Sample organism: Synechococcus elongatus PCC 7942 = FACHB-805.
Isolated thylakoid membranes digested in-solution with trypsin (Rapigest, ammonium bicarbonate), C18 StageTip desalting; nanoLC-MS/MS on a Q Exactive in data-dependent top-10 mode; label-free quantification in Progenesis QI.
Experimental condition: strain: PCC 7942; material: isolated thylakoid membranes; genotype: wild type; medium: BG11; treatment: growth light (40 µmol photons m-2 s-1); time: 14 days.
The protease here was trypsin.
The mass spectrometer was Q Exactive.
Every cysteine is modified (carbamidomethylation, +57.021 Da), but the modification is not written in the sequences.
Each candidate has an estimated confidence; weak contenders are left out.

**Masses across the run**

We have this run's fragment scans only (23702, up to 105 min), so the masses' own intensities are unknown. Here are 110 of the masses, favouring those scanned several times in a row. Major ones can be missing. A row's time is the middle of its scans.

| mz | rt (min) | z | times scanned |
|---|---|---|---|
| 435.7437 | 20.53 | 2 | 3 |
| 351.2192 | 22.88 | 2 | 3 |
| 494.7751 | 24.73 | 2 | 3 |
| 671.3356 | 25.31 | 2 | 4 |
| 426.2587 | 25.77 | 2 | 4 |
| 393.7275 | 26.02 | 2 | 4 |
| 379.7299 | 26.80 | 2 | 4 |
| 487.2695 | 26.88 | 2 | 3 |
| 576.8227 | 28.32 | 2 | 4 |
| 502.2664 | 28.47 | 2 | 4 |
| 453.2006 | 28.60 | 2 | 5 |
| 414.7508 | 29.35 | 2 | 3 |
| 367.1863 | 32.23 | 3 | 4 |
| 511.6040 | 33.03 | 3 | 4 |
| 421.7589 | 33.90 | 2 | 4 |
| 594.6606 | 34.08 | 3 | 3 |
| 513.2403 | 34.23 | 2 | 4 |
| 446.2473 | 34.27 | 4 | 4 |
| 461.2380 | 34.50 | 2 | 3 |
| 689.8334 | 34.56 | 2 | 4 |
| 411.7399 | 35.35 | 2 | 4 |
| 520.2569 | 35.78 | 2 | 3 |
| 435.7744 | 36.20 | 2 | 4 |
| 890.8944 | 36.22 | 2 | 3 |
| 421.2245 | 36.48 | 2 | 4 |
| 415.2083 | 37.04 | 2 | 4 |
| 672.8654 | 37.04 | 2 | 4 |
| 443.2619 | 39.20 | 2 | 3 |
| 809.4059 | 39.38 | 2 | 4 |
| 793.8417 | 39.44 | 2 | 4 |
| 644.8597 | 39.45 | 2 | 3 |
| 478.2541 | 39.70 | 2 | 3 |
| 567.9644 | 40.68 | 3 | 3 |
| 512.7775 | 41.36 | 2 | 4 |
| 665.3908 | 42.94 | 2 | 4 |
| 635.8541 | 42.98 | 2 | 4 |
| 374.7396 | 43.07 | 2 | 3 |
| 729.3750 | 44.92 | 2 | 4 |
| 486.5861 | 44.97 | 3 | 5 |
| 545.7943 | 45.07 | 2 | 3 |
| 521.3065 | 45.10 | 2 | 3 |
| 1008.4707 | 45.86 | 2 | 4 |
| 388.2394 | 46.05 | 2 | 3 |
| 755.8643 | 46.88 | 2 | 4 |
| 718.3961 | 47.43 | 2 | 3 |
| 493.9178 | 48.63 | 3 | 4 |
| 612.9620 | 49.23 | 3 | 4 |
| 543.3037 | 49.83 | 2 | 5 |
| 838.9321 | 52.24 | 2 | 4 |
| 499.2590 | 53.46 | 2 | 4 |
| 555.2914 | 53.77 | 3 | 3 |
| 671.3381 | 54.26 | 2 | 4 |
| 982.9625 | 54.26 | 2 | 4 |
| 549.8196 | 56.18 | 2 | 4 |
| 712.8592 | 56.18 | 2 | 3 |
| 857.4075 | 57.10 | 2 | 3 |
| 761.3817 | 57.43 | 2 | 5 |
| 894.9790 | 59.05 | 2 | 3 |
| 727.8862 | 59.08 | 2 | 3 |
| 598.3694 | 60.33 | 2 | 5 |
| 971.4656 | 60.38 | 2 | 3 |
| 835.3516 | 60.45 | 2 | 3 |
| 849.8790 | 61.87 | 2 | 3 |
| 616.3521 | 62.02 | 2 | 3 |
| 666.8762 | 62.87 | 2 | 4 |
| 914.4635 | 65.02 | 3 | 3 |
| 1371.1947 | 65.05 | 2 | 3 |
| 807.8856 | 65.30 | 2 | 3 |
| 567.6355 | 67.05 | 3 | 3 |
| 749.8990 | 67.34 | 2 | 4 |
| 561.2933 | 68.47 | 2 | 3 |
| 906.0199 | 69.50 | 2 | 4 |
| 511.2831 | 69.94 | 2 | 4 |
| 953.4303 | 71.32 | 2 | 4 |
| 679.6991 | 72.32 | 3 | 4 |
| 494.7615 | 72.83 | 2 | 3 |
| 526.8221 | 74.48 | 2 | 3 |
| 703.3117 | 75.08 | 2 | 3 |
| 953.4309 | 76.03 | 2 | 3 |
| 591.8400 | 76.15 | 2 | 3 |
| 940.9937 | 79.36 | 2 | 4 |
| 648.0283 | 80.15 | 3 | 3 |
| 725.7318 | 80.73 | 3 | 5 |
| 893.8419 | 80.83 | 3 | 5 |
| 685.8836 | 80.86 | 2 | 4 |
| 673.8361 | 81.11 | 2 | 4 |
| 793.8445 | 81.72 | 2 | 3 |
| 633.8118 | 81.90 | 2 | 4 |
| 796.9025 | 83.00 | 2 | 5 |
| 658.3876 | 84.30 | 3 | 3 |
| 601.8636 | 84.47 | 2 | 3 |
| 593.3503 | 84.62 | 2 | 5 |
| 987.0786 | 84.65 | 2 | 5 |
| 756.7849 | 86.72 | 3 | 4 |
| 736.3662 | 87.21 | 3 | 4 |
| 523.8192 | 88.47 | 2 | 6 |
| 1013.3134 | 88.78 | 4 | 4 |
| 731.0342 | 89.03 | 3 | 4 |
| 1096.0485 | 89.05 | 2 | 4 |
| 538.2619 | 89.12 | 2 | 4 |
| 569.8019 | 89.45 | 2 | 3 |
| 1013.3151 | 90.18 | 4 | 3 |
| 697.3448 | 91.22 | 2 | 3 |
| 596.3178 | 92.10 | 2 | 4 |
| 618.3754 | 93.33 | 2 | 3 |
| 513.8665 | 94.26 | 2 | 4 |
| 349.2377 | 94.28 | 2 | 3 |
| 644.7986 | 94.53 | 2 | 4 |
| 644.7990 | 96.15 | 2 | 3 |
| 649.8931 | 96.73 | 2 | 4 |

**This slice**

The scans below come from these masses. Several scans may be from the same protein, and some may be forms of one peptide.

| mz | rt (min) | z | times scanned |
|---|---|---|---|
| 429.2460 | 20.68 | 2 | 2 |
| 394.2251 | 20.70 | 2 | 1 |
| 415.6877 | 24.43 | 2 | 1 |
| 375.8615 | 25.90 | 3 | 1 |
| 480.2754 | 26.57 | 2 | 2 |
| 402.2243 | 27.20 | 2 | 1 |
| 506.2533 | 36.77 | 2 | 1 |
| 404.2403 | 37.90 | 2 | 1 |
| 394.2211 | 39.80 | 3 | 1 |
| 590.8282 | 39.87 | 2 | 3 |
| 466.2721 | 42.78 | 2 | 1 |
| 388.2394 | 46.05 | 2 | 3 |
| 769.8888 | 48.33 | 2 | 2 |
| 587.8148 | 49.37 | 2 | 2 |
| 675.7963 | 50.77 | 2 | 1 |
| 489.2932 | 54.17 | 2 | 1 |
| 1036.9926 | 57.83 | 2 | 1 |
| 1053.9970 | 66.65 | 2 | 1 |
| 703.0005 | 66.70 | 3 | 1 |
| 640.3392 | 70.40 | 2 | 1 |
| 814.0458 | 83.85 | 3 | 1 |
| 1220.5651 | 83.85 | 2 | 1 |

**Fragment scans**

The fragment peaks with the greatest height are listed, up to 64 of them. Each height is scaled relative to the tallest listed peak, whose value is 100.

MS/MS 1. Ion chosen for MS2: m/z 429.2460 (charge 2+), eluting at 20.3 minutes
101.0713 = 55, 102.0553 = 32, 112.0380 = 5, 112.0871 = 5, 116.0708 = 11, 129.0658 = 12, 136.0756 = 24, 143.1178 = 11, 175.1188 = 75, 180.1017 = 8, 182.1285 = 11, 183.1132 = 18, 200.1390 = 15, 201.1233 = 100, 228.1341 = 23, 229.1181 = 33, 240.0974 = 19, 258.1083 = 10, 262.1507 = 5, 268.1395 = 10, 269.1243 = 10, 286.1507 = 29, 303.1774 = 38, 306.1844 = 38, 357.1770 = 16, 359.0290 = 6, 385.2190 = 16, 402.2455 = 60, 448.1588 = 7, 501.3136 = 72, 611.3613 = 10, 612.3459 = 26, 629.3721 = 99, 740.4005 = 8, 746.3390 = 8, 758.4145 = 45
Labelled peaks: 175.1188 = y1 +R, 303.1774 = y2 +Q, 402.2455 = y3 +V, 501.3136 = y4 +V, 629.3721 = y5 +Q, 758.4145 = y6 +E, 229.1181 = b2 +VE, 357.1770 = b3 +Q, 286.1507 = y2-NH3, 385.2190 = y3-NH3, 612.3459 = y5-NH3, 740.4005 = y6-H2O, 201.1233 = a2, 200.1390 = internal QV-CO, 228.1341 = internal QV, 240.0974 = internal EQ-H2O, 258.1083 = internal EQ, 101.0713 = immonium Q, 102.0553 = immonium E, 112.0871 = immonium R-NH3
Peptide matches:
1. VEQVVQR: firm
Source protein: Phycobilisome rod-core linker polypeptide (Synpcc7942_2030, Q31LK9)

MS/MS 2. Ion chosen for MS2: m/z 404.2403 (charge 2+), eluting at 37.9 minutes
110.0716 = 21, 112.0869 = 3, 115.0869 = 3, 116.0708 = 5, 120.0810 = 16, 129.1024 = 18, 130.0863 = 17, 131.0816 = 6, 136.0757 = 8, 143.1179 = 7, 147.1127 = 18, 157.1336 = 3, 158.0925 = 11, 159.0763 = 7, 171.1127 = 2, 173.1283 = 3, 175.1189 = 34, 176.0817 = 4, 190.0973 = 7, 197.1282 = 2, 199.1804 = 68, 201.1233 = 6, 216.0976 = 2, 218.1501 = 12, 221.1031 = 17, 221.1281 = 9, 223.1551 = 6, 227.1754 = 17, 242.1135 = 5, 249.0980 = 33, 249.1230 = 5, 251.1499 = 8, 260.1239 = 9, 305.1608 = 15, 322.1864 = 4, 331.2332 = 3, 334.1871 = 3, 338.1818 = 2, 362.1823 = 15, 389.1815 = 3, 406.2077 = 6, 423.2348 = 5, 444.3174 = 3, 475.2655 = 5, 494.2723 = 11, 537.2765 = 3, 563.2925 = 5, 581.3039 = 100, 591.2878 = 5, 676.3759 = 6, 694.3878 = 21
Labelled peaks: 175.1189 = y1 +R, 322.1864 = y2 +F, 423.2348 = y3 +T, 494.2723 = y4 +A, 581.3039 = y5 +S, 694.3878 = y6 +L, 227.1754 = b2 +LL, 158.0925 = y1-NH3, 305.1608 = y2-NH3, 406.2077 = y3-NH3, 563.2925 = y5-H2O, 676.3759 = y6-H2O, 199.1804 = a2, 131.0816 = internal SA-CO, 159.0763 = internal SA, 173.1283 = internal LS-CO, 201.1233 = internal LS, 221.1281 = internal TF-CO, 242.1135 = internal SAT-H2O, 249.1230 = internal TF, 260.1239 = internal SAT, 112.0869 = immonium R-NH3, 120.0810 = immonium F
Peptide matches:
1. LLSATFR: firm
Source protein: Phycobilisome rod-core linker polypeptide (Synpcc7942_2030, Q31LK9)

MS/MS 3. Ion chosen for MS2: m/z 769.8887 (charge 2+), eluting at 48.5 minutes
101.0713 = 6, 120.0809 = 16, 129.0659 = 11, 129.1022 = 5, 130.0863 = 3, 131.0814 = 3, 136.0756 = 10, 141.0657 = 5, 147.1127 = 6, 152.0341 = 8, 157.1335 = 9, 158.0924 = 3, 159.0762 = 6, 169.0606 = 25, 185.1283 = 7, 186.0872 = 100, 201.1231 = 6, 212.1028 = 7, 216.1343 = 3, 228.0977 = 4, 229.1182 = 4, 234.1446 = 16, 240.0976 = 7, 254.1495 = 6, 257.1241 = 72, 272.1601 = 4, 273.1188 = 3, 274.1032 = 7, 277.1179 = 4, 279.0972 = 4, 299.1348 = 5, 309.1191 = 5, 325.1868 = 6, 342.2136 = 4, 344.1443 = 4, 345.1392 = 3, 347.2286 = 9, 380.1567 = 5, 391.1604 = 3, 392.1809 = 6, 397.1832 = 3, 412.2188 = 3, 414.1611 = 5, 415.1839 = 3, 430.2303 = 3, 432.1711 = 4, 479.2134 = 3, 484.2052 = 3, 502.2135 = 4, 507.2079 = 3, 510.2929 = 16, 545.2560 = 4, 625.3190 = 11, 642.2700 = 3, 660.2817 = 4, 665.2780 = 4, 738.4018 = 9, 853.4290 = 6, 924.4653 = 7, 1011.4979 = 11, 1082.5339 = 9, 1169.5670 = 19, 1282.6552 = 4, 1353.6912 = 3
Labelled peaks: 147.1127 = y1 +K, 234.1446 = y2 +S, 347.2286 = y3 +L, 510.2929 = y4 +Y, 625.3190 = y5 +D, 738.4018 = y6 +I, 853.4290 = y7 +D, 924.4653 = y8 +A, 1011.4979 = y9 +S, 1082.5339 = y10 +A, 1169.5670 = y11 +S, 1282.6552 = y12 +L, 1353.6912 = y13 +A, 186.0872 = b2 +GQ, 257.1241 = b3 +A, 129.1022 = y1-H2O, 130.0863 = y1-NH3, 216.1343 = y2-H2O, 169.0606 = b2-NH3, 240.0976 = b3-NH3, 158.0924 = a2, 131.0814 = internal SA-CO, 141.0657 = internal SA-H2O, 157.1335 = internal AL-CO, 159.0762 = internal SA, 185.1283 = internal AL, 201.1231 = internal LS, 229.1182 = internal DI, 254.1495 = internal ALS-H2O, 272.1601 = internal ALS, 274.1032 = internal SAD, 279.0972 = internal DY, 344.1443 = internal DID, 345.1392 = internal ASAD, 392.1809 = internal IDY, 415.1839 = internal ADID, 479.2134 = internal DYLS, 507.2079 = internal DIDY, 101.0713 = immonium Q, 136.0756 = immonium Y
Peptide matches:
1. GQALSASADIDYLSK: firm
Source protein: Phycobilisome rod-core linker polypeptide (Synpcc7942_2030, Q31LK9)

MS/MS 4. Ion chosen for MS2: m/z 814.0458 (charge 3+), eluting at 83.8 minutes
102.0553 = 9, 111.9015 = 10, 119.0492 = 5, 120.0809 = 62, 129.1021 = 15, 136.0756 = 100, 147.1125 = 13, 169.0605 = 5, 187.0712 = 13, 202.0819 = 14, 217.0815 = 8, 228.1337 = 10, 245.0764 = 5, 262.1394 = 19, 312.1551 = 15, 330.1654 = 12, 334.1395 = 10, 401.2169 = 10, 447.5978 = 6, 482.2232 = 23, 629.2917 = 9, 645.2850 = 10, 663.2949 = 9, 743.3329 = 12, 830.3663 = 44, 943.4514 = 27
Labelled peaks: 147.1125 = y1 +K, 262.1394 = y2 +D, 482.2232 = y4 +GY, 629.2917 = y5 +F, 743.3329 = y6 +N, 830.3663 = y7 +S, 943.4514 = y8 +L, 187.0712 = b2 +EG, 334.1395 = b3 +F, 663.2949 = b6 +IDT, 129.1021 = y1-H2O, 169.0605 = b2-H2O, 645.2850 = b6-H2O, 102.0553 = a1, 202.0819 = internal NS, 217.0815 = internal DT, 228.1337 = internal LN, 245.0764 = internal DE, 312.1551 = internal IDT-H2O, 330.1654 = internal IDT, 120.0809 = immonium F, 136.0756 = immonium Y
Peptide matches:
1. EGFIDTLLNSDEYLSNFGYDK: firm
Source protein: Phycobilisome rod-core linker polypeptide (Synpcc7942_2030, Q31LK9)

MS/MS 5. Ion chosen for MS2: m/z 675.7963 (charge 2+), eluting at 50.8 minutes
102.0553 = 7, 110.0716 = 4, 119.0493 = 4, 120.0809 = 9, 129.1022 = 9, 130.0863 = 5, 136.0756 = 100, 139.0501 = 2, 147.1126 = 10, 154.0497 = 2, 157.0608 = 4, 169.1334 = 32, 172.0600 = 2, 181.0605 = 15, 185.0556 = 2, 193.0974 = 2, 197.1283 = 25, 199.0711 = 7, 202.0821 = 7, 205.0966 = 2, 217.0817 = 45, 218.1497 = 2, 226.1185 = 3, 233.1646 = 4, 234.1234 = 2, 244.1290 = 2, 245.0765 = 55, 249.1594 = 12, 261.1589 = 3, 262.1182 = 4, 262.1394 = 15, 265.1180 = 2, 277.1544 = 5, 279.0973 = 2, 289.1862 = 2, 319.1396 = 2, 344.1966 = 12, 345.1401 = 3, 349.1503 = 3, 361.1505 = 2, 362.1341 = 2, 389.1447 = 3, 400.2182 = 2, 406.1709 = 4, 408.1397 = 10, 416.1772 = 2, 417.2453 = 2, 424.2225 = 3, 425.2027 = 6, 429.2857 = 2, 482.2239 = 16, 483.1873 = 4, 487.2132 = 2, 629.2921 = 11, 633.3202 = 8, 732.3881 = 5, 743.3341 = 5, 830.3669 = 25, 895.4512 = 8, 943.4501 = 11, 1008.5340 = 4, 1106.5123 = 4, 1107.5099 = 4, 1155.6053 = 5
Against scan 4, this peptide measures about 1089.54 Da lighter. Recurring here: that scan's y1, y2, y4, y5, y6, y7 and y8.
Labelled peaks: 147.1126 = y1 +K, 262.1394 = y2 +D, 425.2027 = y3 +Y, 482.2239 = y4 +G, 629.2921 = y5 +F, 743.3341 = y6 +N, 830.3669 = y7 +S, 943.4501 = y8 +L, 1106.5123 = y9 +Y, 245.0765 = b2 +DE, 408.1397 = b3 +Y, 129.1022 = y1-H2O, 130.0863 = y1-NH3, 244.1290 = y2-H2O, 217.0817 = a2, 202.0821 = internal SN, 205.0966 = internal FG, 234.1234 = internal NF-CO, 249.1594 = internal YL-CO, 262.1182 = internal NF, 277.1544 = internal YL, 279.0973 = internal YD, 319.1396 = internal NFG, 349.1503 = internal SNF, 406.1709 = internal SNFG, 483.1873 = internal FGYD, 102.0553 = immonium E, 120.0809 = immonium F, 136.0756 = immonium Y, 1107.5099 = y9 M+1
Peptide matches:
1. DEYLSNFGYDK: firm
Source protein: Phycobilisome rod-core linker polypeptide (Synpcc7942_2030, Q31LK9)

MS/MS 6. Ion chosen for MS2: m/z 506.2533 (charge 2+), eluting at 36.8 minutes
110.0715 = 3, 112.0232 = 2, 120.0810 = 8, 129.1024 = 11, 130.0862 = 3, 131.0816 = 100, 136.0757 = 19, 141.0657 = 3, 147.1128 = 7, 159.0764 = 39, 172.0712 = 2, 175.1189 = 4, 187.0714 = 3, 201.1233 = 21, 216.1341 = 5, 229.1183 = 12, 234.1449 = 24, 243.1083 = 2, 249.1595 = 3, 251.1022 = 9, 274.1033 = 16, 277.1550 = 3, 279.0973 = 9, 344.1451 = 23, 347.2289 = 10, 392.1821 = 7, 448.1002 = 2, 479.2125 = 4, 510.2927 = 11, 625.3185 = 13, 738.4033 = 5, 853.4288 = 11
Compared with scan 3, the neutral mass is about 527.27 Da lighter. Recurring here: that scan's y1, y2, y3, y4, y5, y6 and y7.
Labelled peaks: 147.1128 = y1 +K, 234.1449 = y2 +S, 347.2289 = y3 +L, 510.2927 = y4 +Y, 625.3185 = y5 +D, 738.4033 = y6 +I, 853.4288 = y7 +D, 159.0764 = b2 +SA, 274.1033 = b3 +D, 129.1024 = y1-H2O, 130.0862 = y1-NH3, 216.1341 = y2-H2O, 141.0657 = b2-H2O, 131.0816 = a2, 187.0714 = internal AD, 201.1233 = internal LS, 229.1183 = internal DI, 249.1595 = internal YL-CO, 251.1022 = internal DY-CO, 277.1550 = internal YL, 279.0973 = internal DY, 344.1451 = internal DID, 392.1821 = internal IDY, 479.2125 = internal DYLS, 136.0757 = immonium Y
Peptide matches:
1. SADIDYLSK: firm
Source protein: Phycobilisome rod-core linker polypeptide (Synpcc7942_2030, Q31LK9)

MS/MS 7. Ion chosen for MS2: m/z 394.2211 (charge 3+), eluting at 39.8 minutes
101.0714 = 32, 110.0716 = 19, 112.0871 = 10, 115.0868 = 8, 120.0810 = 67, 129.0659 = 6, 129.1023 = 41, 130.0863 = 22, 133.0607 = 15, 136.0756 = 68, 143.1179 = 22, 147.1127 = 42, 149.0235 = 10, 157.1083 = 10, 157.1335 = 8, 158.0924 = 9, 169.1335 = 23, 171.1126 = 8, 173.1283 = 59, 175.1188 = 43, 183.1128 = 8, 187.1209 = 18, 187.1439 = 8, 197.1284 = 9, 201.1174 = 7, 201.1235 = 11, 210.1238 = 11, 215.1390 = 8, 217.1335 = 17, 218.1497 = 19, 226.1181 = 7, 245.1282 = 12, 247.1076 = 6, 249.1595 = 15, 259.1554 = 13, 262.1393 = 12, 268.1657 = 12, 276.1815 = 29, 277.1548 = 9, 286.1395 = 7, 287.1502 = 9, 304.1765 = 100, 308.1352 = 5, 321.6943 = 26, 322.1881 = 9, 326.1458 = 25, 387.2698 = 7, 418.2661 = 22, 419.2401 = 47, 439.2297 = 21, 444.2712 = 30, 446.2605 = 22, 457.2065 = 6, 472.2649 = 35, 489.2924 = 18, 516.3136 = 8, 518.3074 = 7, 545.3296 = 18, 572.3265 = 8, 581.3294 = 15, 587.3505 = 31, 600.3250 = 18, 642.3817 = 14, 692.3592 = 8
Labelled peaks: 147.1127 = y1 +K, 218.1497 = y2 +A, 418.2661 = y4 +LS, 581.3294 = y5 +Y, 304.1765 = b2 +RF, 201.1174 = b3^2 +P, 472.2649 = b4 +A, 600.3250 = b5 +Q, 129.1023 = y1-H2O, 130.0863 = y1-NH3, 201.1235 = y2-NH3, 692.3592 = y6-NH3, 287.1502 = b2-NH3, 276.1815 = a2, 444.2712 = a4, 572.3265 = a5, 101.0714 = immonium Q, 112.0871 = immonium R-NH3, 120.0810 = immonium F, 136.0756 = immonium Y
Peptide matches:
1. RFPAQYLSAK: firm
Source protein: Phycobilisome rod-core linker polypeptide (Synpcc7942_2030, Q31LK9)

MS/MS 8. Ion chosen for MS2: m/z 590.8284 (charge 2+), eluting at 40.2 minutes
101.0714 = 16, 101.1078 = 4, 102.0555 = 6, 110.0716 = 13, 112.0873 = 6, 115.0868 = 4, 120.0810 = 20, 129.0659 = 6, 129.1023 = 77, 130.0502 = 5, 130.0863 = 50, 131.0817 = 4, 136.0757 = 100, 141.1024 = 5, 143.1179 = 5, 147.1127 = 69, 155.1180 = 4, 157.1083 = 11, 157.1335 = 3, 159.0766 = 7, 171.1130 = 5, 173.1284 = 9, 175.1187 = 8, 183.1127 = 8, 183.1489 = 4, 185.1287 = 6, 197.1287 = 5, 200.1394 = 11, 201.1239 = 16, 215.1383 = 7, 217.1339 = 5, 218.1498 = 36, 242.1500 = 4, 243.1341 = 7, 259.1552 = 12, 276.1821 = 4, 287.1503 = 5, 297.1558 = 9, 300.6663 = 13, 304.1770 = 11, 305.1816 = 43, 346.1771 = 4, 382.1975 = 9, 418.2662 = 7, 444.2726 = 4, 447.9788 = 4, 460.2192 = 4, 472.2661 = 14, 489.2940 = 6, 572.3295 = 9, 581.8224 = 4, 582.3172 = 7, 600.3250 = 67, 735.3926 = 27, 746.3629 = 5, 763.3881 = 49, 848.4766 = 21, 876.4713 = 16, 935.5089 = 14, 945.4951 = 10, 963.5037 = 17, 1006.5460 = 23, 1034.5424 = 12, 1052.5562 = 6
The same neutral mass as scan 7, at another charge and at about the same time. Shared peaks include that scan's b2, b4, b5, y1, y2 and y4.
Labelled peaks: 147.1127 = y1 +K, 218.1498 = y2 +A, 305.1816 = y3 +S, 418.2662 = y4 +L, 304.1770 = b2 +RF, 472.2661 = b4 +PA, 600.3250 = b5 +Q, 300.6663 = b5^2, 763.3881 = b6 +Y, 382.1975 = b6^2, 876.4713 = b7 +L, 963.5037 = b8 +S, 1034.5424 = b9 +A, 129.1023 = y1-H2O, 130.0863 = y1-NH3, 200.1394 = y2-H2O, 201.1239 = y2-NH3, 287.1503 = b2-NH3, 746.3629 = b6-NH3, 945.4951 = b8-H2O, 276.1821 = a2, 444.2726 = a4, 572.3295 = a5, 735.3926 = a6, 848.4766 = a7, 935.5089 = a8, 1006.5460 = a9, 581.8224 = precursor-H2O^2, 582.3172 = precursor-NH3^2, 131.0817 = internal SA-CO, 159.0766 = internal SA, 297.1558 = internal PAQ, 460.2192 = internal PAQY, 101.0714 = immonium Q, 101.1078 = immonium K, 112.0873 = immonium R-NH3, 120.0810 = immonium F, 136.0757 = immonium Y
Peptide matches:
1. RFPAQYLSAK: firm
Source protein: Phycobilisome rod-core linker polypeptide (Synpcc7942_2030, Q31LK9)

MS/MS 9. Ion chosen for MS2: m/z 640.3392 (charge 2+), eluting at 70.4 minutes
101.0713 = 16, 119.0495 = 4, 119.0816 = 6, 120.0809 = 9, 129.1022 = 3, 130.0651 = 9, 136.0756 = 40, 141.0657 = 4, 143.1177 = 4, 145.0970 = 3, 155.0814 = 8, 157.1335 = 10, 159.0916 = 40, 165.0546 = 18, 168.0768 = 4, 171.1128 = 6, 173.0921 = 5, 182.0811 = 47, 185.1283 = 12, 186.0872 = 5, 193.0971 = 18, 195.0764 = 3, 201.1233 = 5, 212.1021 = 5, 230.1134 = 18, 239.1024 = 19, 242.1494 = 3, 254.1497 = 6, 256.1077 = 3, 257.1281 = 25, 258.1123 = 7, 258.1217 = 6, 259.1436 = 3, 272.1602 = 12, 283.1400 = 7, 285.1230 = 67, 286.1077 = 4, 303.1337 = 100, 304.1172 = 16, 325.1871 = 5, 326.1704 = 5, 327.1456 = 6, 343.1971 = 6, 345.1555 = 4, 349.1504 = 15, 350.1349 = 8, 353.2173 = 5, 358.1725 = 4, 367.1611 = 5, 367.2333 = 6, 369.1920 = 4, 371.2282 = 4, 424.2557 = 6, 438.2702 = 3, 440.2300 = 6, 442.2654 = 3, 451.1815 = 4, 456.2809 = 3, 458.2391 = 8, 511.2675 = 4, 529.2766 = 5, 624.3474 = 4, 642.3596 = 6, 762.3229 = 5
Labelled peaks: 182.0811 = y1 +Y, 239.1024 = y2 +G, 367.1611 = y3 +Q, 185.1283 = b2 +IA, 458.2391 = b4 +WS, 642.3596 = b6 +LA, 349.1504 = y3-H2O, 350.1349 = y3-NH3, 451.1815 = y4-NH3, 440.2300 = b4-H2O, 624.3474 = b6-H2O, 157.1335 = a2, 242.1494 = internal AVA, 254.1497 = internal SLA-H2O, 272.1602 = internal SLA, 327.1456 = internal AWS-H2O, 343.1971 = internal AVAT, 345.1555 = internal AWS, 358.1725 = internal ATQG, 371.2282 = internal SLAV, 101.0713 = immonium Q, 136.0756 = immonium Y, 159.0916 = immonium W
Peptide matches:
1. IAWSLAVATQGY: good
Source protein: Phycobilisome rod-core linker polypeptide (Synpcc7942_2030, Q31LK9)

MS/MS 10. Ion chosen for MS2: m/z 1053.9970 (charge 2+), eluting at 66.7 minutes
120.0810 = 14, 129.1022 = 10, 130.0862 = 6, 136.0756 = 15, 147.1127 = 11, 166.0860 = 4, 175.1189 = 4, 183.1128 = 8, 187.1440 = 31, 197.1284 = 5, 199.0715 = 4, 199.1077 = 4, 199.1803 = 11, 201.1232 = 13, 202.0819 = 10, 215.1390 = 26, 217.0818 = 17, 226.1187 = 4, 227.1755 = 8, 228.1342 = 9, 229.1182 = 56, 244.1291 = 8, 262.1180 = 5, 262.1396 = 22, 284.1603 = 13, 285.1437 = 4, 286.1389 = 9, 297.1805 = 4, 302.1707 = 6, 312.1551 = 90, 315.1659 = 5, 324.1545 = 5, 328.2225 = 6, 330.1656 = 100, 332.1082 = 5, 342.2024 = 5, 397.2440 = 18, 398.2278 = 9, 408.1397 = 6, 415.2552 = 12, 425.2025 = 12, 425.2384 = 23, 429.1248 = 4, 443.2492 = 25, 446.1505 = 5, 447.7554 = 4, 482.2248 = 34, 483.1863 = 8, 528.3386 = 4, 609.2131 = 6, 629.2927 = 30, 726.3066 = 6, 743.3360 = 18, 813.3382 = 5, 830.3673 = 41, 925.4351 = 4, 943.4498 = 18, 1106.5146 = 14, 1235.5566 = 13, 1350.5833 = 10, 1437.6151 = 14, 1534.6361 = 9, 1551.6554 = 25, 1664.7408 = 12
Relative to scan 4, this peptide measures about 333.14 Da lighter. Shared peaks include scan 4's y1, y2, y4, y5, y6, y7 and y8. Moved by the same mass: that scan's b6 to 330.1656 (b3 here).
Labelled peaks: 147.1127 = y1 +K, 262.1396 = y2 +D, 425.2025 = y3 +Y, 482.2248 = y4 +G, 629.2927 = y5 +F, 743.3360 = y6 +N, 830.3673 = y7 +S, 943.4498 = y8 +L, 1106.5146 = y9 +Y, 1235.5566 = y10 +E, 1350.5833 = y11 +D, 1437.6151 = y12 +S, 1551.6554 = y13 +N, 1664.7408 = y14 +L, 229.1182 = b2 +ID, 330.1656 = b3 +T, 443.2492 = b4 +L, 129.1022 = y1-H2O, 130.0862 = y1-NH3, 244.1291 = y2-H2O, 726.3066 = y6-NH3, 813.3382 = y7-NH3, 925.4351 = y8-H2O, 1534.6361 = y13-NH3, 312.1551 = b3-H2O, 425.2384 = b4-H2O, 201.1232 = a2, 302.1707 = a3, 415.2552 = a4, 187.1440 = internal TL-CO, 197.1284 = internal TL-H2O, 199.0715 = internal DT-H2O, 199.1803 = internal LL-CO, 202.0819 = internal NS, 215.1390 = internal TL, 217.0818 = internal DT, 227.1755 = internal LL, 228.1342 = internal LN, 262.1180 = internal NF, 315.1659 = internal LNS, 328.2225 = internal TLL, 332.1082 = internal SDE, 408.1397 = internal DEY, 446.1505 = internal NSDE, 483.1863 = internal FGYD, 120.0810 = immonium F, 136.0756 = immonium Y
Peptide matches:
1. IDTLLNSDEYLSNFGYDK: firm
Source protein: Phycobilisome rod-core linker polypeptide (Synpcc7942_2030, Q31LK9)

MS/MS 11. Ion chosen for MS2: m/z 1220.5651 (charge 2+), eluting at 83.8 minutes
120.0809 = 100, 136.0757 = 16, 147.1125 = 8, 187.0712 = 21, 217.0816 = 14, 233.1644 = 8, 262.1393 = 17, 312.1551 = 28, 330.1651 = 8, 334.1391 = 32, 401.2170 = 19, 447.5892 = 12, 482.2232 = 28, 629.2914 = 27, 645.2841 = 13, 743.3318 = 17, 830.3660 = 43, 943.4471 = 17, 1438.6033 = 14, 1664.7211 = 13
The same neutral mass as scan 4, in a different charge state and at about the same time. Shared peaks include scan 4's b3, y1, y2, y4, y5, y6, y7 and y8.
Labelled peaks: 147.1125 = y1 +K, 262.1393 = y2 +D, 482.2232 = y4 +GY, 629.2914 = y5 +F, 743.3318 = y6 +N, 830.3660 = y7 +S, 943.4471 = y8 +L, 187.0712 = b2 +EG, 334.1391 = b3 +F, 645.2841 = b6-H2O, 217.0816 = internal DT, 312.1551 = internal IDT-H2O, 330.1651 = internal IDT, 120.0809 = immonium F, 136.0757 = immonium Y
Peptide matches:
1. EGFIDTLLNSDEYLSNFGYDK: firm
Source protein: Phycobilisome rod-core linker polypeptide (Synpcc7942_2030, Q31LK9)

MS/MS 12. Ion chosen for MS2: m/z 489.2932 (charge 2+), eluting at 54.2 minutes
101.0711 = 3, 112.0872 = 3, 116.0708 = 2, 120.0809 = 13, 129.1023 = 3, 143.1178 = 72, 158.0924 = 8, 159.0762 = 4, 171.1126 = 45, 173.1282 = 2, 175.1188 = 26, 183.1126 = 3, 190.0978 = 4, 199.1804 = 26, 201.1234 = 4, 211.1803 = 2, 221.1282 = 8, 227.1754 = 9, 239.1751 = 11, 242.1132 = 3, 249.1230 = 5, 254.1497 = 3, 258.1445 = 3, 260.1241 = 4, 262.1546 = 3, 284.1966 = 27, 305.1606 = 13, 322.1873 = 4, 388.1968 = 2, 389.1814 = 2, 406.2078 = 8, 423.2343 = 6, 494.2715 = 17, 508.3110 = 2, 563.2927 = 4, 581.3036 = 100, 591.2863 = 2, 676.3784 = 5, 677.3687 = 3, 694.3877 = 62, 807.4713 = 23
Compared with scan 2, the neutral mass is about 170.11 Da heavier. Recurring here: that scan's y1, y2, y3, y4, y5 and y6.
Labelled peaks: 175.1188 = y1 +R, 322.1873 = y2 +F, 423.2343 = y3 +T, 494.2715 = y4 +A, 581.3036 = y5 +S, 694.3877 = y6 +L, 807.4713 = y7 +L, 171.1126 = b2 +GL, 284.1966 = b3 +L, 158.0924 = y1-NH3, 305.1606 = y2-NH3, 406.2078 = y3-NH3, 563.2927 = y5-H2O, 676.3784 = y6-H2O, 143.1178 = a2, 159.0762 = internal SA, 173.1282 = internal LS-CO, 183.1126 = internal LS-H2O, 199.1804 = internal LL-CO, 201.1234 = internal LS, 221.1282 = internal TF-CO, 227.1754 = internal LL, 242.1132 = internal SAT-H2O, 249.1230 = internal TF, 260.1241 = internal SAT, 112.0872 = immonium R-NH3, 120.0809 = immonium F
Peptide matches:
1. GLLLSATFR: firm
Source protein: Phycobilisome rod-core linker polypeptide (Synpcc7942_2030, Q31LK9)

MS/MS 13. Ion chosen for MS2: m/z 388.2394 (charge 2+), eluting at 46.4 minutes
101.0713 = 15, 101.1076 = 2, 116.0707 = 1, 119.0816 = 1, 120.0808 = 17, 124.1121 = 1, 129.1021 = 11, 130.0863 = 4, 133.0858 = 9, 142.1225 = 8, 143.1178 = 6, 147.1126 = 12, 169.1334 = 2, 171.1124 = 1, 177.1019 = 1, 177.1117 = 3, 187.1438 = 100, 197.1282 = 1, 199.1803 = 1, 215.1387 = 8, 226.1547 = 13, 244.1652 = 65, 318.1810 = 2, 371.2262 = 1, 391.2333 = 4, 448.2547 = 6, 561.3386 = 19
Labelled peaks: 147.1126 = y1 +K, 244.1652 = y2 +P, 391.2333 = y3 +F, 448.2547 = y4 +G, 561.3386 = y5 +L, 215.1387 = b2 +TI, 129.1021 = y1-H2O, 130.0863 = y1-NH3, 226.1547 = y2-H2O, 197.1282 = b2-H2O, 187.1438 = a2, 143.1178 = internal LG-CO, 171.1124 = internal LG, 318.1810 = internal LGF, 101.1076 = immonium K, 120.0808 = immonium F
Peptide matches:
1. TILGFPK: firm
Source protein: Phycobilisome rod-core linker polypeptide (Synpcc7942_2030, Q31LK9)

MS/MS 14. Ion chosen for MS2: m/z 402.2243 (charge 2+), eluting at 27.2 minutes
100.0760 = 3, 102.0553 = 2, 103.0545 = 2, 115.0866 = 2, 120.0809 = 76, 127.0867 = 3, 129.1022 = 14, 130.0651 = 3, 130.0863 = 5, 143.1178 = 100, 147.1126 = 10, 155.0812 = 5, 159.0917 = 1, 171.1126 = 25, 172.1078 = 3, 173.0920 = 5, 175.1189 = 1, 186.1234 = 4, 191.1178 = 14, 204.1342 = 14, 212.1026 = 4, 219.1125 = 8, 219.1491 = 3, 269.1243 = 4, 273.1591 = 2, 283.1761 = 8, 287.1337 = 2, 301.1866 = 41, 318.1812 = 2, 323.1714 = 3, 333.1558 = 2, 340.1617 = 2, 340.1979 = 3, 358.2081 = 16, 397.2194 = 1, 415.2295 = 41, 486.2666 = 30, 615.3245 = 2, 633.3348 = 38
Labelled peaks: 147.1126 = y1 +K, 204.1342 = y2 +G, 301.1866 = y3 +P, 358.2081 = y4 +G, 415.2295 = y5 +G, 486.2666 = y6 +A, 633.3348 = y7 +F, 171.1126 = b2 +AV, 318.1812 = b3 +F, 129.1022 = y1-H2O, 130.0863 = y1-NH3, 186.1234 = y2-H2O, 283.1761 = y3-H2O, 340.1979 = y4-H2O, 143.1178 = a2, 127.0867 = internal GP-CO, 155.0812 = internal GP, 191.1178 = internal FA-CO, 212.1026 = internal GGP, 219.1125 = internal FA, 269.1243 = internal GGPG, 333.1558 = internal FAGG, 120.0809 = immonium F
Peptide matches:
1. AVFAGGPGK: firm
Source protein: Phycobilisome rod-core linker polypeptide (Synpcc7942_2030, Q31LK9)

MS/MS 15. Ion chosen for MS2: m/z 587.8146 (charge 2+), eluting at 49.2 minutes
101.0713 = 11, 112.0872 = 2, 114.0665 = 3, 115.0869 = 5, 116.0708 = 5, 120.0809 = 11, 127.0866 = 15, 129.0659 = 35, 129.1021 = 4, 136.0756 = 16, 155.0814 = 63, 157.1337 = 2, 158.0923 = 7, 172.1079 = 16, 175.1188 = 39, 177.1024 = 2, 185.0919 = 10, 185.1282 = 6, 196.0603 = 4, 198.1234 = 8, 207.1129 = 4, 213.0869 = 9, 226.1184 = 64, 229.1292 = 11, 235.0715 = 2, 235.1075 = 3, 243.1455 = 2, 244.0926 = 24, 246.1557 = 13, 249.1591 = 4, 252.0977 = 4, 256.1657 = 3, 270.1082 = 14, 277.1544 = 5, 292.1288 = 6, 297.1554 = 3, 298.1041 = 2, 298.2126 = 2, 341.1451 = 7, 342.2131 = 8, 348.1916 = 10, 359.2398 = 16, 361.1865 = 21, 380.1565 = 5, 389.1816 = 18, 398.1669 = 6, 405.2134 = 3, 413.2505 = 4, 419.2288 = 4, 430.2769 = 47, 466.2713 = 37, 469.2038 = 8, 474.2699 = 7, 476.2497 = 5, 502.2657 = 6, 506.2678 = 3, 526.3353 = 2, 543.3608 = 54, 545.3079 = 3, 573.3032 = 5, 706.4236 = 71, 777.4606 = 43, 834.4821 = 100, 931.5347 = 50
Labelled peaks: 175.1188 = y1 +R, 246.1557 = y2 +A, 359.2398 = y3 +L, 430.2769 = y4 +A, 543.3608 = y5 +L, 706.4236 = y6 +Y, 777.4606 = y7 +A, 834.4821 = y8 +G, 931.5347 = y9 +P, 466.2713 = y9^2, 129.0659 = b2 +AG, 244.0926 = b3 +D, 341.1451 = b4 +P, 398.1669 = b5 +G, 469.2038 = b6 +A, 158.0923 = y1-NH3, 229.1292 = y2-NH3, 342.2131 = y3-NH3, 413.2505 = y4-NH3, 526.3353 = y5-NH3, 380.1565 = b5-H2O, 101.0713 = a2, 127.0866 = internal PG-CO, 155.0814 = internal PG, 157.1337 = internal LA-CO, 185.0919 = internal DP-CO, 185.1282 = internal LA, 207.1129 = internal AY-CO, 213.0869 = internal DP, 226.1184 = internal PGA, 235.1075 = internal AY, 249.1591 = internal YL-CO, 256.1657 = internal ALA, 270.1082 = internal GDP, 277.1544 = internal YL, 292.1288 = internal GAY, 298.2126 = internal LAL, 348.1916 = internal AYL, 389.1816 = internal PGAY, 405.2134 = internal GAYL, 419.2288 = internal AYLA, 502.2657 = internal PGAYL, 573.3032 = internal PGAYLA, 112.0872 = immonium R-NH3, 136.0756 = immonium Y
Peptide matches:
1. AGDPGAYLALAR: firm
Source protein: Phycobilisome rod-core linker polypeptide (Synpcc7942_2030, Q31LK9)

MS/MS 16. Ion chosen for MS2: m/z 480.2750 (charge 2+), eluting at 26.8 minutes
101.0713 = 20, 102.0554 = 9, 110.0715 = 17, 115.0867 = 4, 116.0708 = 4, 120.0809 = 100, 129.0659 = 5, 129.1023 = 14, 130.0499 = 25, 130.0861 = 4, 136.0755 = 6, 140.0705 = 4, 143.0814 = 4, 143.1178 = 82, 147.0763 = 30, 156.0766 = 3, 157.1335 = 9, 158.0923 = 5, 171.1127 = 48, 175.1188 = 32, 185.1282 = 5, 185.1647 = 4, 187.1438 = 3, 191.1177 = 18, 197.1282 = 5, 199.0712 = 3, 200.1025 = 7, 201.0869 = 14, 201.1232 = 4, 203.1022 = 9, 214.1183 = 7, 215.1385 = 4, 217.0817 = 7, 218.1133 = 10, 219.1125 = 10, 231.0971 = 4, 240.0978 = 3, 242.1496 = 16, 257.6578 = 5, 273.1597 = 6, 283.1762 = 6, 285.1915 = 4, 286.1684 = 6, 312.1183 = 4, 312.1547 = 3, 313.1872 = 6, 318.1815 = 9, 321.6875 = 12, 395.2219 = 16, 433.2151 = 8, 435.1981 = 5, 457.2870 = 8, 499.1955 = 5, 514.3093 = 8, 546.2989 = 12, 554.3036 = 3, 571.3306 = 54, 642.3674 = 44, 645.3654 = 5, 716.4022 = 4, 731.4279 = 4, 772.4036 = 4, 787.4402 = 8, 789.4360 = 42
Compared with scan 14, the neutral mass is about 156.10 Da heavier. The peaks in common include that scan's b2 and b3. Shifted by that mass: that scan's y3 to 457.2870 (y4 here), y4 to 514.3093 (y5 here), y5 to 571.3306 (y6 here), y6 to 642.3674 (y7 here), y7 to 789.4360 (y8 here).
Labelled peaks: 175.1188 = y1 +R, 457.2870 = y4 +PGK, 514.3093 = y5 +G, 257.6578 = y5^2, 571.3306 = y6 +G, 286.1684 = y6^2, 642.3674 = y7 +A, 321.6875 = y7^2, 789.4360 = y8 +F, 395.2219 = y8^2, 171.1127 = b2 +AV, 318.1815 = b3 +F, 158.0923 = y1-NH3, 554.3036 = y6-NH3, 772.4036 = y8-NH3, 143.1178 = a2, 101.0713 = internal AG-CO, 129.0659 = internal AG, 191.1177 = internal FA-CO, 219.1125 = internal FA, 283.1762 = internal PGK, 120.0809 = immonium F
Peptide matches:
1. AVFAGGPGKR: firm
Source protein: Phycobilisome rod-core linker polypeptide (Synpcc7942_2030, Q31LK9)

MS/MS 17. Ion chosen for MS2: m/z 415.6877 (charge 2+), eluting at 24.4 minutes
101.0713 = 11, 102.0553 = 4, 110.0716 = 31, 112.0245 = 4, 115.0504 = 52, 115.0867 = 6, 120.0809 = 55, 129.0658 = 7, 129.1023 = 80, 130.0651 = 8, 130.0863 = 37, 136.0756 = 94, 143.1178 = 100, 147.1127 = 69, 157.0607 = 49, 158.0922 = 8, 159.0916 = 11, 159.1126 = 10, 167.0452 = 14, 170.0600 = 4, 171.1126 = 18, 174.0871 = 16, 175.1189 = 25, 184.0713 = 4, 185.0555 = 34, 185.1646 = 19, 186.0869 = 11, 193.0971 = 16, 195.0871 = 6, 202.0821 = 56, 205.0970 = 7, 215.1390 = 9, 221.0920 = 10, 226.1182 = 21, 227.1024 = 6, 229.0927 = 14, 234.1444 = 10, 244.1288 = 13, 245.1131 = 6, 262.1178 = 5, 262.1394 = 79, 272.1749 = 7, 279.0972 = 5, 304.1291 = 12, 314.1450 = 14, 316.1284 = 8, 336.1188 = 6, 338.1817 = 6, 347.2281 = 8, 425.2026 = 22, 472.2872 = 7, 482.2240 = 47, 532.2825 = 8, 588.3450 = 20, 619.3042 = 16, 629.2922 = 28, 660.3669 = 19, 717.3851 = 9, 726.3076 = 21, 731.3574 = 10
Against scan 5, the neutral mass is about 520.22 Da lighter. The peaks in common include scan 5's y1, y2, y3, y4 and y5.
Labelled peaks: 147.1127 = y1 +K, 262.1394 = y2 +D, 425.2026 = y3 +Y, 482.2240 = y4 +G, 629.2922 = y5 +F, 202.0821 = b2 +SN, 129.1023 = y1-H2O, 130.0863 = y1-NH3, 244.1288 = y2-H2O, 245.1131 = y2-NH3, 726.3076 = y6-NH3, 184.0713 = b2-H2O, 185.0555 = b2-NH3, 174.0871 = a2, 193.0971 = internal GY-CO, 205.0970 = internal FG, 221.0920 = internal GY, 262.1178 = internal NF, 279.0972 = internal YD, 336.1188 = internal GYD, 120.0809 = immonium F, 136.0756 = immonium Y
Peptide matches:
1. SNFGYDK: firm
Source protein: Phycobilisome rod-core linker polypeptide (Synpcc7942_2030, Q31LK9)

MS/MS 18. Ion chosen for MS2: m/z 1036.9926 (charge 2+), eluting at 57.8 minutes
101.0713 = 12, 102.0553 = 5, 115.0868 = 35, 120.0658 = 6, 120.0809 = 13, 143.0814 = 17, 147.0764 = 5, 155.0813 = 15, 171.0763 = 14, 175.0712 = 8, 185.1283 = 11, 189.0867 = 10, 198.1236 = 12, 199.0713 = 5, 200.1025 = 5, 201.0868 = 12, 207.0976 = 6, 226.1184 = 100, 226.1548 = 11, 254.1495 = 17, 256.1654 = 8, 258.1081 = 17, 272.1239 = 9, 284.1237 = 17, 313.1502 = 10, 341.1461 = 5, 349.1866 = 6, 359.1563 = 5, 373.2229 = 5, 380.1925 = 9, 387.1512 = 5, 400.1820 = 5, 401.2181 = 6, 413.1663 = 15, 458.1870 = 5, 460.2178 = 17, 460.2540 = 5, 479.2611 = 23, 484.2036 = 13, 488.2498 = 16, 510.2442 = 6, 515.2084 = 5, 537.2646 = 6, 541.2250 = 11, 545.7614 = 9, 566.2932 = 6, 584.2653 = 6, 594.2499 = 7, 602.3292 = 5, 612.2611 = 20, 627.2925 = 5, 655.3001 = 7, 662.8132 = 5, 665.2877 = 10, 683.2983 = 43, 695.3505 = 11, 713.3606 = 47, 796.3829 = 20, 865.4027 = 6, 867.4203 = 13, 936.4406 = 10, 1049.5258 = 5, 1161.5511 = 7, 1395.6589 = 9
Labelled peaks: none made
Peptide matches: not identified

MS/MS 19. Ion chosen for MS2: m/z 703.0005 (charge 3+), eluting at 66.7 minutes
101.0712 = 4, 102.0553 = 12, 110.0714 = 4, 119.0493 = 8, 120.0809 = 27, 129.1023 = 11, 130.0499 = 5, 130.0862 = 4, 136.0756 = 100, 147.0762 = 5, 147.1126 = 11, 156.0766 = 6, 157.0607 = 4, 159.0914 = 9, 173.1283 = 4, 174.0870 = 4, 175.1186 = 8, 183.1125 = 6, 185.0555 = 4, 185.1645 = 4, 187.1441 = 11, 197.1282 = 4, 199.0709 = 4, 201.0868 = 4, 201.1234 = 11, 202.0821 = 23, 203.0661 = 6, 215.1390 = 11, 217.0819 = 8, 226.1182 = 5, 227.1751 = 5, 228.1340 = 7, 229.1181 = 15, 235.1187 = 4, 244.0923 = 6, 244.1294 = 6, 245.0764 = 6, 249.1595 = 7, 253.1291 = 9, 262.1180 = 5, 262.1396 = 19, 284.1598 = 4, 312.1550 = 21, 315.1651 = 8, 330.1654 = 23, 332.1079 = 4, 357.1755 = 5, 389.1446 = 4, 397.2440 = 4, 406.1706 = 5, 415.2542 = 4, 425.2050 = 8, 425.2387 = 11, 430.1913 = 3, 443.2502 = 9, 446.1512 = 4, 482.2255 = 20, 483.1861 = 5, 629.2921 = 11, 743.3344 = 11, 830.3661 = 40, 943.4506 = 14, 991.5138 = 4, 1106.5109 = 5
The same neutral mass as scan 10, at another charge and at about the same time. Shared peaks include that scan's y2, y3, y4, y5, y6, y7, y8 and y9.
Labelled peaks: 147.1126 = y1 +K, 262.1396 = y2 +D, 425.2050 = y3 +Y, 482.2255 = y4 +G, 629.2921 = y5 +F, 743.3344 = y6 +N, 830.3661 = y7 +S, 943.4506 = y8 +L, 1106.5109 = y9 +Y, 229.1181 = b2 +ID, 330.1654 = b3 +T, 443.2502 = b4 +L, 129.1023 = y1-H2O, 130.0862 = y1-NH3, 244.1294 = y2-H2O, 312.1550 = b3-H2O, 425.2387 = b4-H2O, 201.1234 = a2, 415.2542 = a4, 174.0870 = internal NS-CO, 185.0555 = internal SD-H2O, 187.1441 = internal TL-CO, 197.1282 = internal TL-H2O, 199.0709 = internal DT-H2O, 202.0821 = internal NS, 203.0661 = internal SD, 215.1390 = internal TL, 217.0819 = internal DT, 227.1751 = internal LL, 228.1340 = internal LN, 245.0764 = internal DE, 262.1180 = internal NF, 315.1651 = internal LNS, 332.1079 = internal SDE, 406.1706 = internal SNFG, 430.1913 = internal LNSD, 446.1512 = internal NSDE, 483.1861 = internal FGYD, 102.0553 = immonium E, 120.0809 = immonium F, 136.0756 = immonium Y
Peptide matches:
1. IDTLLNSDEYLSNFGYDK: firm
Source protein: Phycobilisome rod-core linker polypeptide (Synpcc7942_2030, Q31LK9)

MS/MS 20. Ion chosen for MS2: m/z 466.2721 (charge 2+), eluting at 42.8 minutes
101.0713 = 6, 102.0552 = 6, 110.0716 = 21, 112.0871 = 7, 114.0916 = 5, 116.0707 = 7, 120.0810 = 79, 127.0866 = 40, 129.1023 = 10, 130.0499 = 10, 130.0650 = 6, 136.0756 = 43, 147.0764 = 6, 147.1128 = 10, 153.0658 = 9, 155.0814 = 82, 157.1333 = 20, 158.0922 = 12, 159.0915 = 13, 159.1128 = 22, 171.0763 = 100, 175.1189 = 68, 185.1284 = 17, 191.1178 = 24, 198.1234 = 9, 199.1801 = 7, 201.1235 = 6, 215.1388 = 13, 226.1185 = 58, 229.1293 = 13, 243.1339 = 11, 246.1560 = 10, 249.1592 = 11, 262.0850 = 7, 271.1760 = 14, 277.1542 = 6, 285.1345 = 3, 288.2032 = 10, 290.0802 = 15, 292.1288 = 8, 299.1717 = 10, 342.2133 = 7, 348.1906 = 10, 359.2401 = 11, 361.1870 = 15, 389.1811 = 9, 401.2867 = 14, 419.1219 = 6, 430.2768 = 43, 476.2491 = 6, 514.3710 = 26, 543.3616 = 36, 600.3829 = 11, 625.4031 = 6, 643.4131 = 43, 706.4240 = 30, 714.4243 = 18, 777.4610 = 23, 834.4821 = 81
Against scan 15, this peptide measures about 243.09 Da lighter. Recurring here: that scan's y1, y2, y3, y4, y5, y6, y7 and y8. Moved by the same mass: scan 15's b5 to 155.0814 (b2 here), b6 to 226.1185 (b3 here).
Labelled peaks: 175.1189 = y1 +R, 246.1560 = y2 +A, 359.2401 = y3 +L, 430.2768 = y4 +A, 543.3616 = y5 +L, 706.4240 = y6 +Y, 777.4610 = y7 +A, 834.4821 = y8 +G, 155.0814 = b2 +PG, 226.1185 = b3 +A, 389.1811 = b4 +Y, 158.0922 = y1-NH3, 229.1293 = y2-NH3, 342.2133 = y3-NH3, 127.0866 = a2, 198.1234 = a3, 361.1870 = a4, 157.1333 = internal LA-CO, 185.1284 = internal LA, 249.1592 = internal YL-CO, 277.1542 = internal YL, 292.1288 = internal GAY, 348.1906 = internal AYL, 112.0871 = immonium R-NH3, 136.0756 = immonium Y
Peptide matches:
1. PGAYLALAR: firm
Source protein: Phycobilisome rod-core linker polypeptide (Synpcc7942_2030, Q31LK9)

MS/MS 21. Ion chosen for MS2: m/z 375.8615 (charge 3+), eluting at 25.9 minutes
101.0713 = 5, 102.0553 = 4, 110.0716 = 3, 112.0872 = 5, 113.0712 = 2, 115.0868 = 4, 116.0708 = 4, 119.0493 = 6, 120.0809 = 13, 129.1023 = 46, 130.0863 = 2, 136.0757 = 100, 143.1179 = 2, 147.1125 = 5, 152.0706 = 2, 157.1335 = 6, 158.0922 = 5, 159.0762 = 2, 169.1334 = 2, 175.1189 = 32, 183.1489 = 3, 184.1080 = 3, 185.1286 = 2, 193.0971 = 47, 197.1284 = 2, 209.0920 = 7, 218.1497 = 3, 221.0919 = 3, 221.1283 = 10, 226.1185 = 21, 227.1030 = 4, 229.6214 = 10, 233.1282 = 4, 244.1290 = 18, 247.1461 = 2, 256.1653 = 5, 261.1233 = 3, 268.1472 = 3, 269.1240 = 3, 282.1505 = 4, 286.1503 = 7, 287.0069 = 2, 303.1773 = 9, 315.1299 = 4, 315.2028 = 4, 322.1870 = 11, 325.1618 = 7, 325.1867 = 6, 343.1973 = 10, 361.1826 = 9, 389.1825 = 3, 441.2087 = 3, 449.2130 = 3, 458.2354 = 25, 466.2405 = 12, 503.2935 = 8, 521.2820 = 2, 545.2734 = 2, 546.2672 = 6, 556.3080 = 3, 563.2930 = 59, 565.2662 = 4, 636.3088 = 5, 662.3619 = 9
Labelled peaks: 175.1189 = y1 +R, 303.1773 = y2 +Q, 466.2405 = y3 +Y, 662.3619 = y5 +VP, 221.0919 = b2 +GY, 158.0922 = y1-NH3, 286.1503 = y2-NH3, 449.2130 = y3-NH3, 546.2672 = y4-NH3, 545.2734 = b5-H2O, 193.0971 = a2, 169.1334 = internal VP-CO, 197.1284 = internal VP, 233.1282 = internal PY-CO, 244.1290 = internal DK, 261.1233 = internal PY, 343.1973 = internal DKV, 389.1825 = internal PYQ, 101.0713 = immonium Q, 112.0872 = immonium R-NH3, 136.0757 = immonium Y
Peptide matches:
1. GYDKVPYQR: firm
Source protein: Phycobilisome rod-core linker polypeptide (Synpcc7942_2030, Q31LK9)

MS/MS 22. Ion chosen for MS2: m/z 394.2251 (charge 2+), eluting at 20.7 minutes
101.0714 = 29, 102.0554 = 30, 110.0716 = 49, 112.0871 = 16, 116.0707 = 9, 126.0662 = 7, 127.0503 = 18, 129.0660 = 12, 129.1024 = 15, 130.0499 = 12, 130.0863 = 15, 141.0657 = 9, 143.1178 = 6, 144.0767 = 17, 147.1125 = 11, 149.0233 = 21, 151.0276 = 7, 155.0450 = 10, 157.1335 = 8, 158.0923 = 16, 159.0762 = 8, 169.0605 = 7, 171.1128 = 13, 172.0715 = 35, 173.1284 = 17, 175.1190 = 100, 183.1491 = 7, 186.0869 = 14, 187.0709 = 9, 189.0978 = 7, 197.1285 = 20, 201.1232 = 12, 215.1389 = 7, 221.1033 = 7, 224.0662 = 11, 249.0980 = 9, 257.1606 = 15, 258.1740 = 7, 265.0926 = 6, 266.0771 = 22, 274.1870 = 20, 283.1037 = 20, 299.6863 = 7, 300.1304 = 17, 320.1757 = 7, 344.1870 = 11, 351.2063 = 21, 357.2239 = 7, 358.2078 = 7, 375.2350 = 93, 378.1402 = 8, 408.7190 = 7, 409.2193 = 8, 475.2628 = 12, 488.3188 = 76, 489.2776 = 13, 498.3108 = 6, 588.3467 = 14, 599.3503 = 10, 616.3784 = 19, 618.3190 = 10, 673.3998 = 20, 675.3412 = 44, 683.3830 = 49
Labelled peaks: 175.1190 = y1 +R, 274.1870 = y2 +V, 375.2350 = y3 +T, 488.3188 = y4 +I, 616.3784 = y5 +Q, 673.3998 = y6 +G, 172.0715 = b2 +NG, 300.1304 = b3 +Q, 158.0923 = y1-NH3, 257.1606 = y2-NH3, 357.2239 = y3-H2O, 358.2078 = y3-NH3, 599.3503 = y5-NH3, 299.6863 = y5-H2O^2, 155.0450 = b2-NH3, 283.1037 = b3-NH3, 144.0767 = a2, 173.1284 = internal TV-CO, 186.0869 = internal GQ, 197.1285 = internal IT-H2O, 201.1232 = internal TV, 215.1389 = internal IT, 101.0714 = immonium Q, 112.0871 = immonium R-NH3
Peptide matches:
1. NGQITVR: firm
Source protein: Phycobilisome rod-core linker polypeptide (Synpcc7942_2030, Q31LK9)

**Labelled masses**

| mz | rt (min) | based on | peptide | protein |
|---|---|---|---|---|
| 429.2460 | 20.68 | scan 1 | VEQVVQR | Phycobilisome rod-core linker polypeptide (Q31LK9) |
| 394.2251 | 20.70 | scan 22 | NGQITVR | Phycobilisome rod-core linker polypeptide (Q31LK9) |
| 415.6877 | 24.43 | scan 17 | SNFGYDK | Phycobilisome rod-core linker polypeptide (Q31LK9) |
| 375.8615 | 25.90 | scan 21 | GYDKVPYQR | Phycobilisome rod-core linker polypeptide (Q31LK9) |
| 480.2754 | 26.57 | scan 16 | AVFAGGPGKR | Phycobilisome rod-core linker polypeptide (Q31LK9) |
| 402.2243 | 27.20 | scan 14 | AVFAGGPGK | Phycobilisome rod-core linker polypeptide (Q31LK9) |
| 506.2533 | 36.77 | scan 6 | SADIDYLSK | Phycobilisome rod-core linker polypeptide (Q31LK9) |
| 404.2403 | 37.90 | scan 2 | LLSATFR | Phycobilisome rod-core linker polypeptide (Q31LK9) |
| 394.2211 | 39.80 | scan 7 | RFPAQYLSAK | Phycobilisome rod-core linker polypeptide (Q31LK9) |
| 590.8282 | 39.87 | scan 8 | RFPAQYLSAK | Phycobilisome rod-core linker polypeptide (Q31LK9) |
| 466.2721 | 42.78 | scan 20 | PGAYLALAR | Phycobilisome rod-core linker polypeptide (Q31LK9) |
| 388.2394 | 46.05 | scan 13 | TILGFPK | Phycobilisome rod-core linker polypeptide (Q31LK9) |
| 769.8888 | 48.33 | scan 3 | GQALSASADIDYLSK | Phycobilisome rod-core linker polypeptide (Q31LK9) |
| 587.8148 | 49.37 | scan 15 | AGDPGAYLALAR | Phycobilisome rod-core linker polypeptide (Q31LK9) |
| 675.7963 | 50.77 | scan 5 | DEYLSNFGYDK | Phycobilisome rod-core linker polypeptide (Q31LK9) |
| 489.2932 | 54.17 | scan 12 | GLLLSATFR | Phycobilisome rod-core linker polypeptide (Q31LK9) |
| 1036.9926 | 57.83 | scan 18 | unlabelled | - |
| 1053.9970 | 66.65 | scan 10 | IDTLLNSDEYLSNFGYDK | Phycobilisome rod-core linker polypeptide (Q31LK9) |
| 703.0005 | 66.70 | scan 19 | IDTLLNSDEYLSNFGYDK | Phycobilisome rod-core linker polypeptide (Q31LK9) |
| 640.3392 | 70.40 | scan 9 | IAWSLAVATQGY | Phycobilisome rod-core linker polypeptide (Q31LK9) |
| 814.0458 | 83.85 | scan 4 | EGFIDTLLNSDEYLSNFGYDK | Phycobilisome rod-core linker polypeptide (Q31LK9) |
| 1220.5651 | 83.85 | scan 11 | EGFIDTLLNSDEYLSNFGYDK | Phycobilisome rod-core linker polypeptide (Q31LK9) |

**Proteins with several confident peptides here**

- Scans 1, 2, 3, 4, 5, 6, 7, 8, 9, 10, 11, 12, 13, 14, 15, 16, 17, 19, 20, 21 and 22: 18 peptides of Phycobilisome rod-core linker polypeptide (Synpcc7942_2030, Q31LK9). These scans cover residues 72-78, 83-91, 104-110, 123-160, 187-224 and 230-244 of its 250 residues.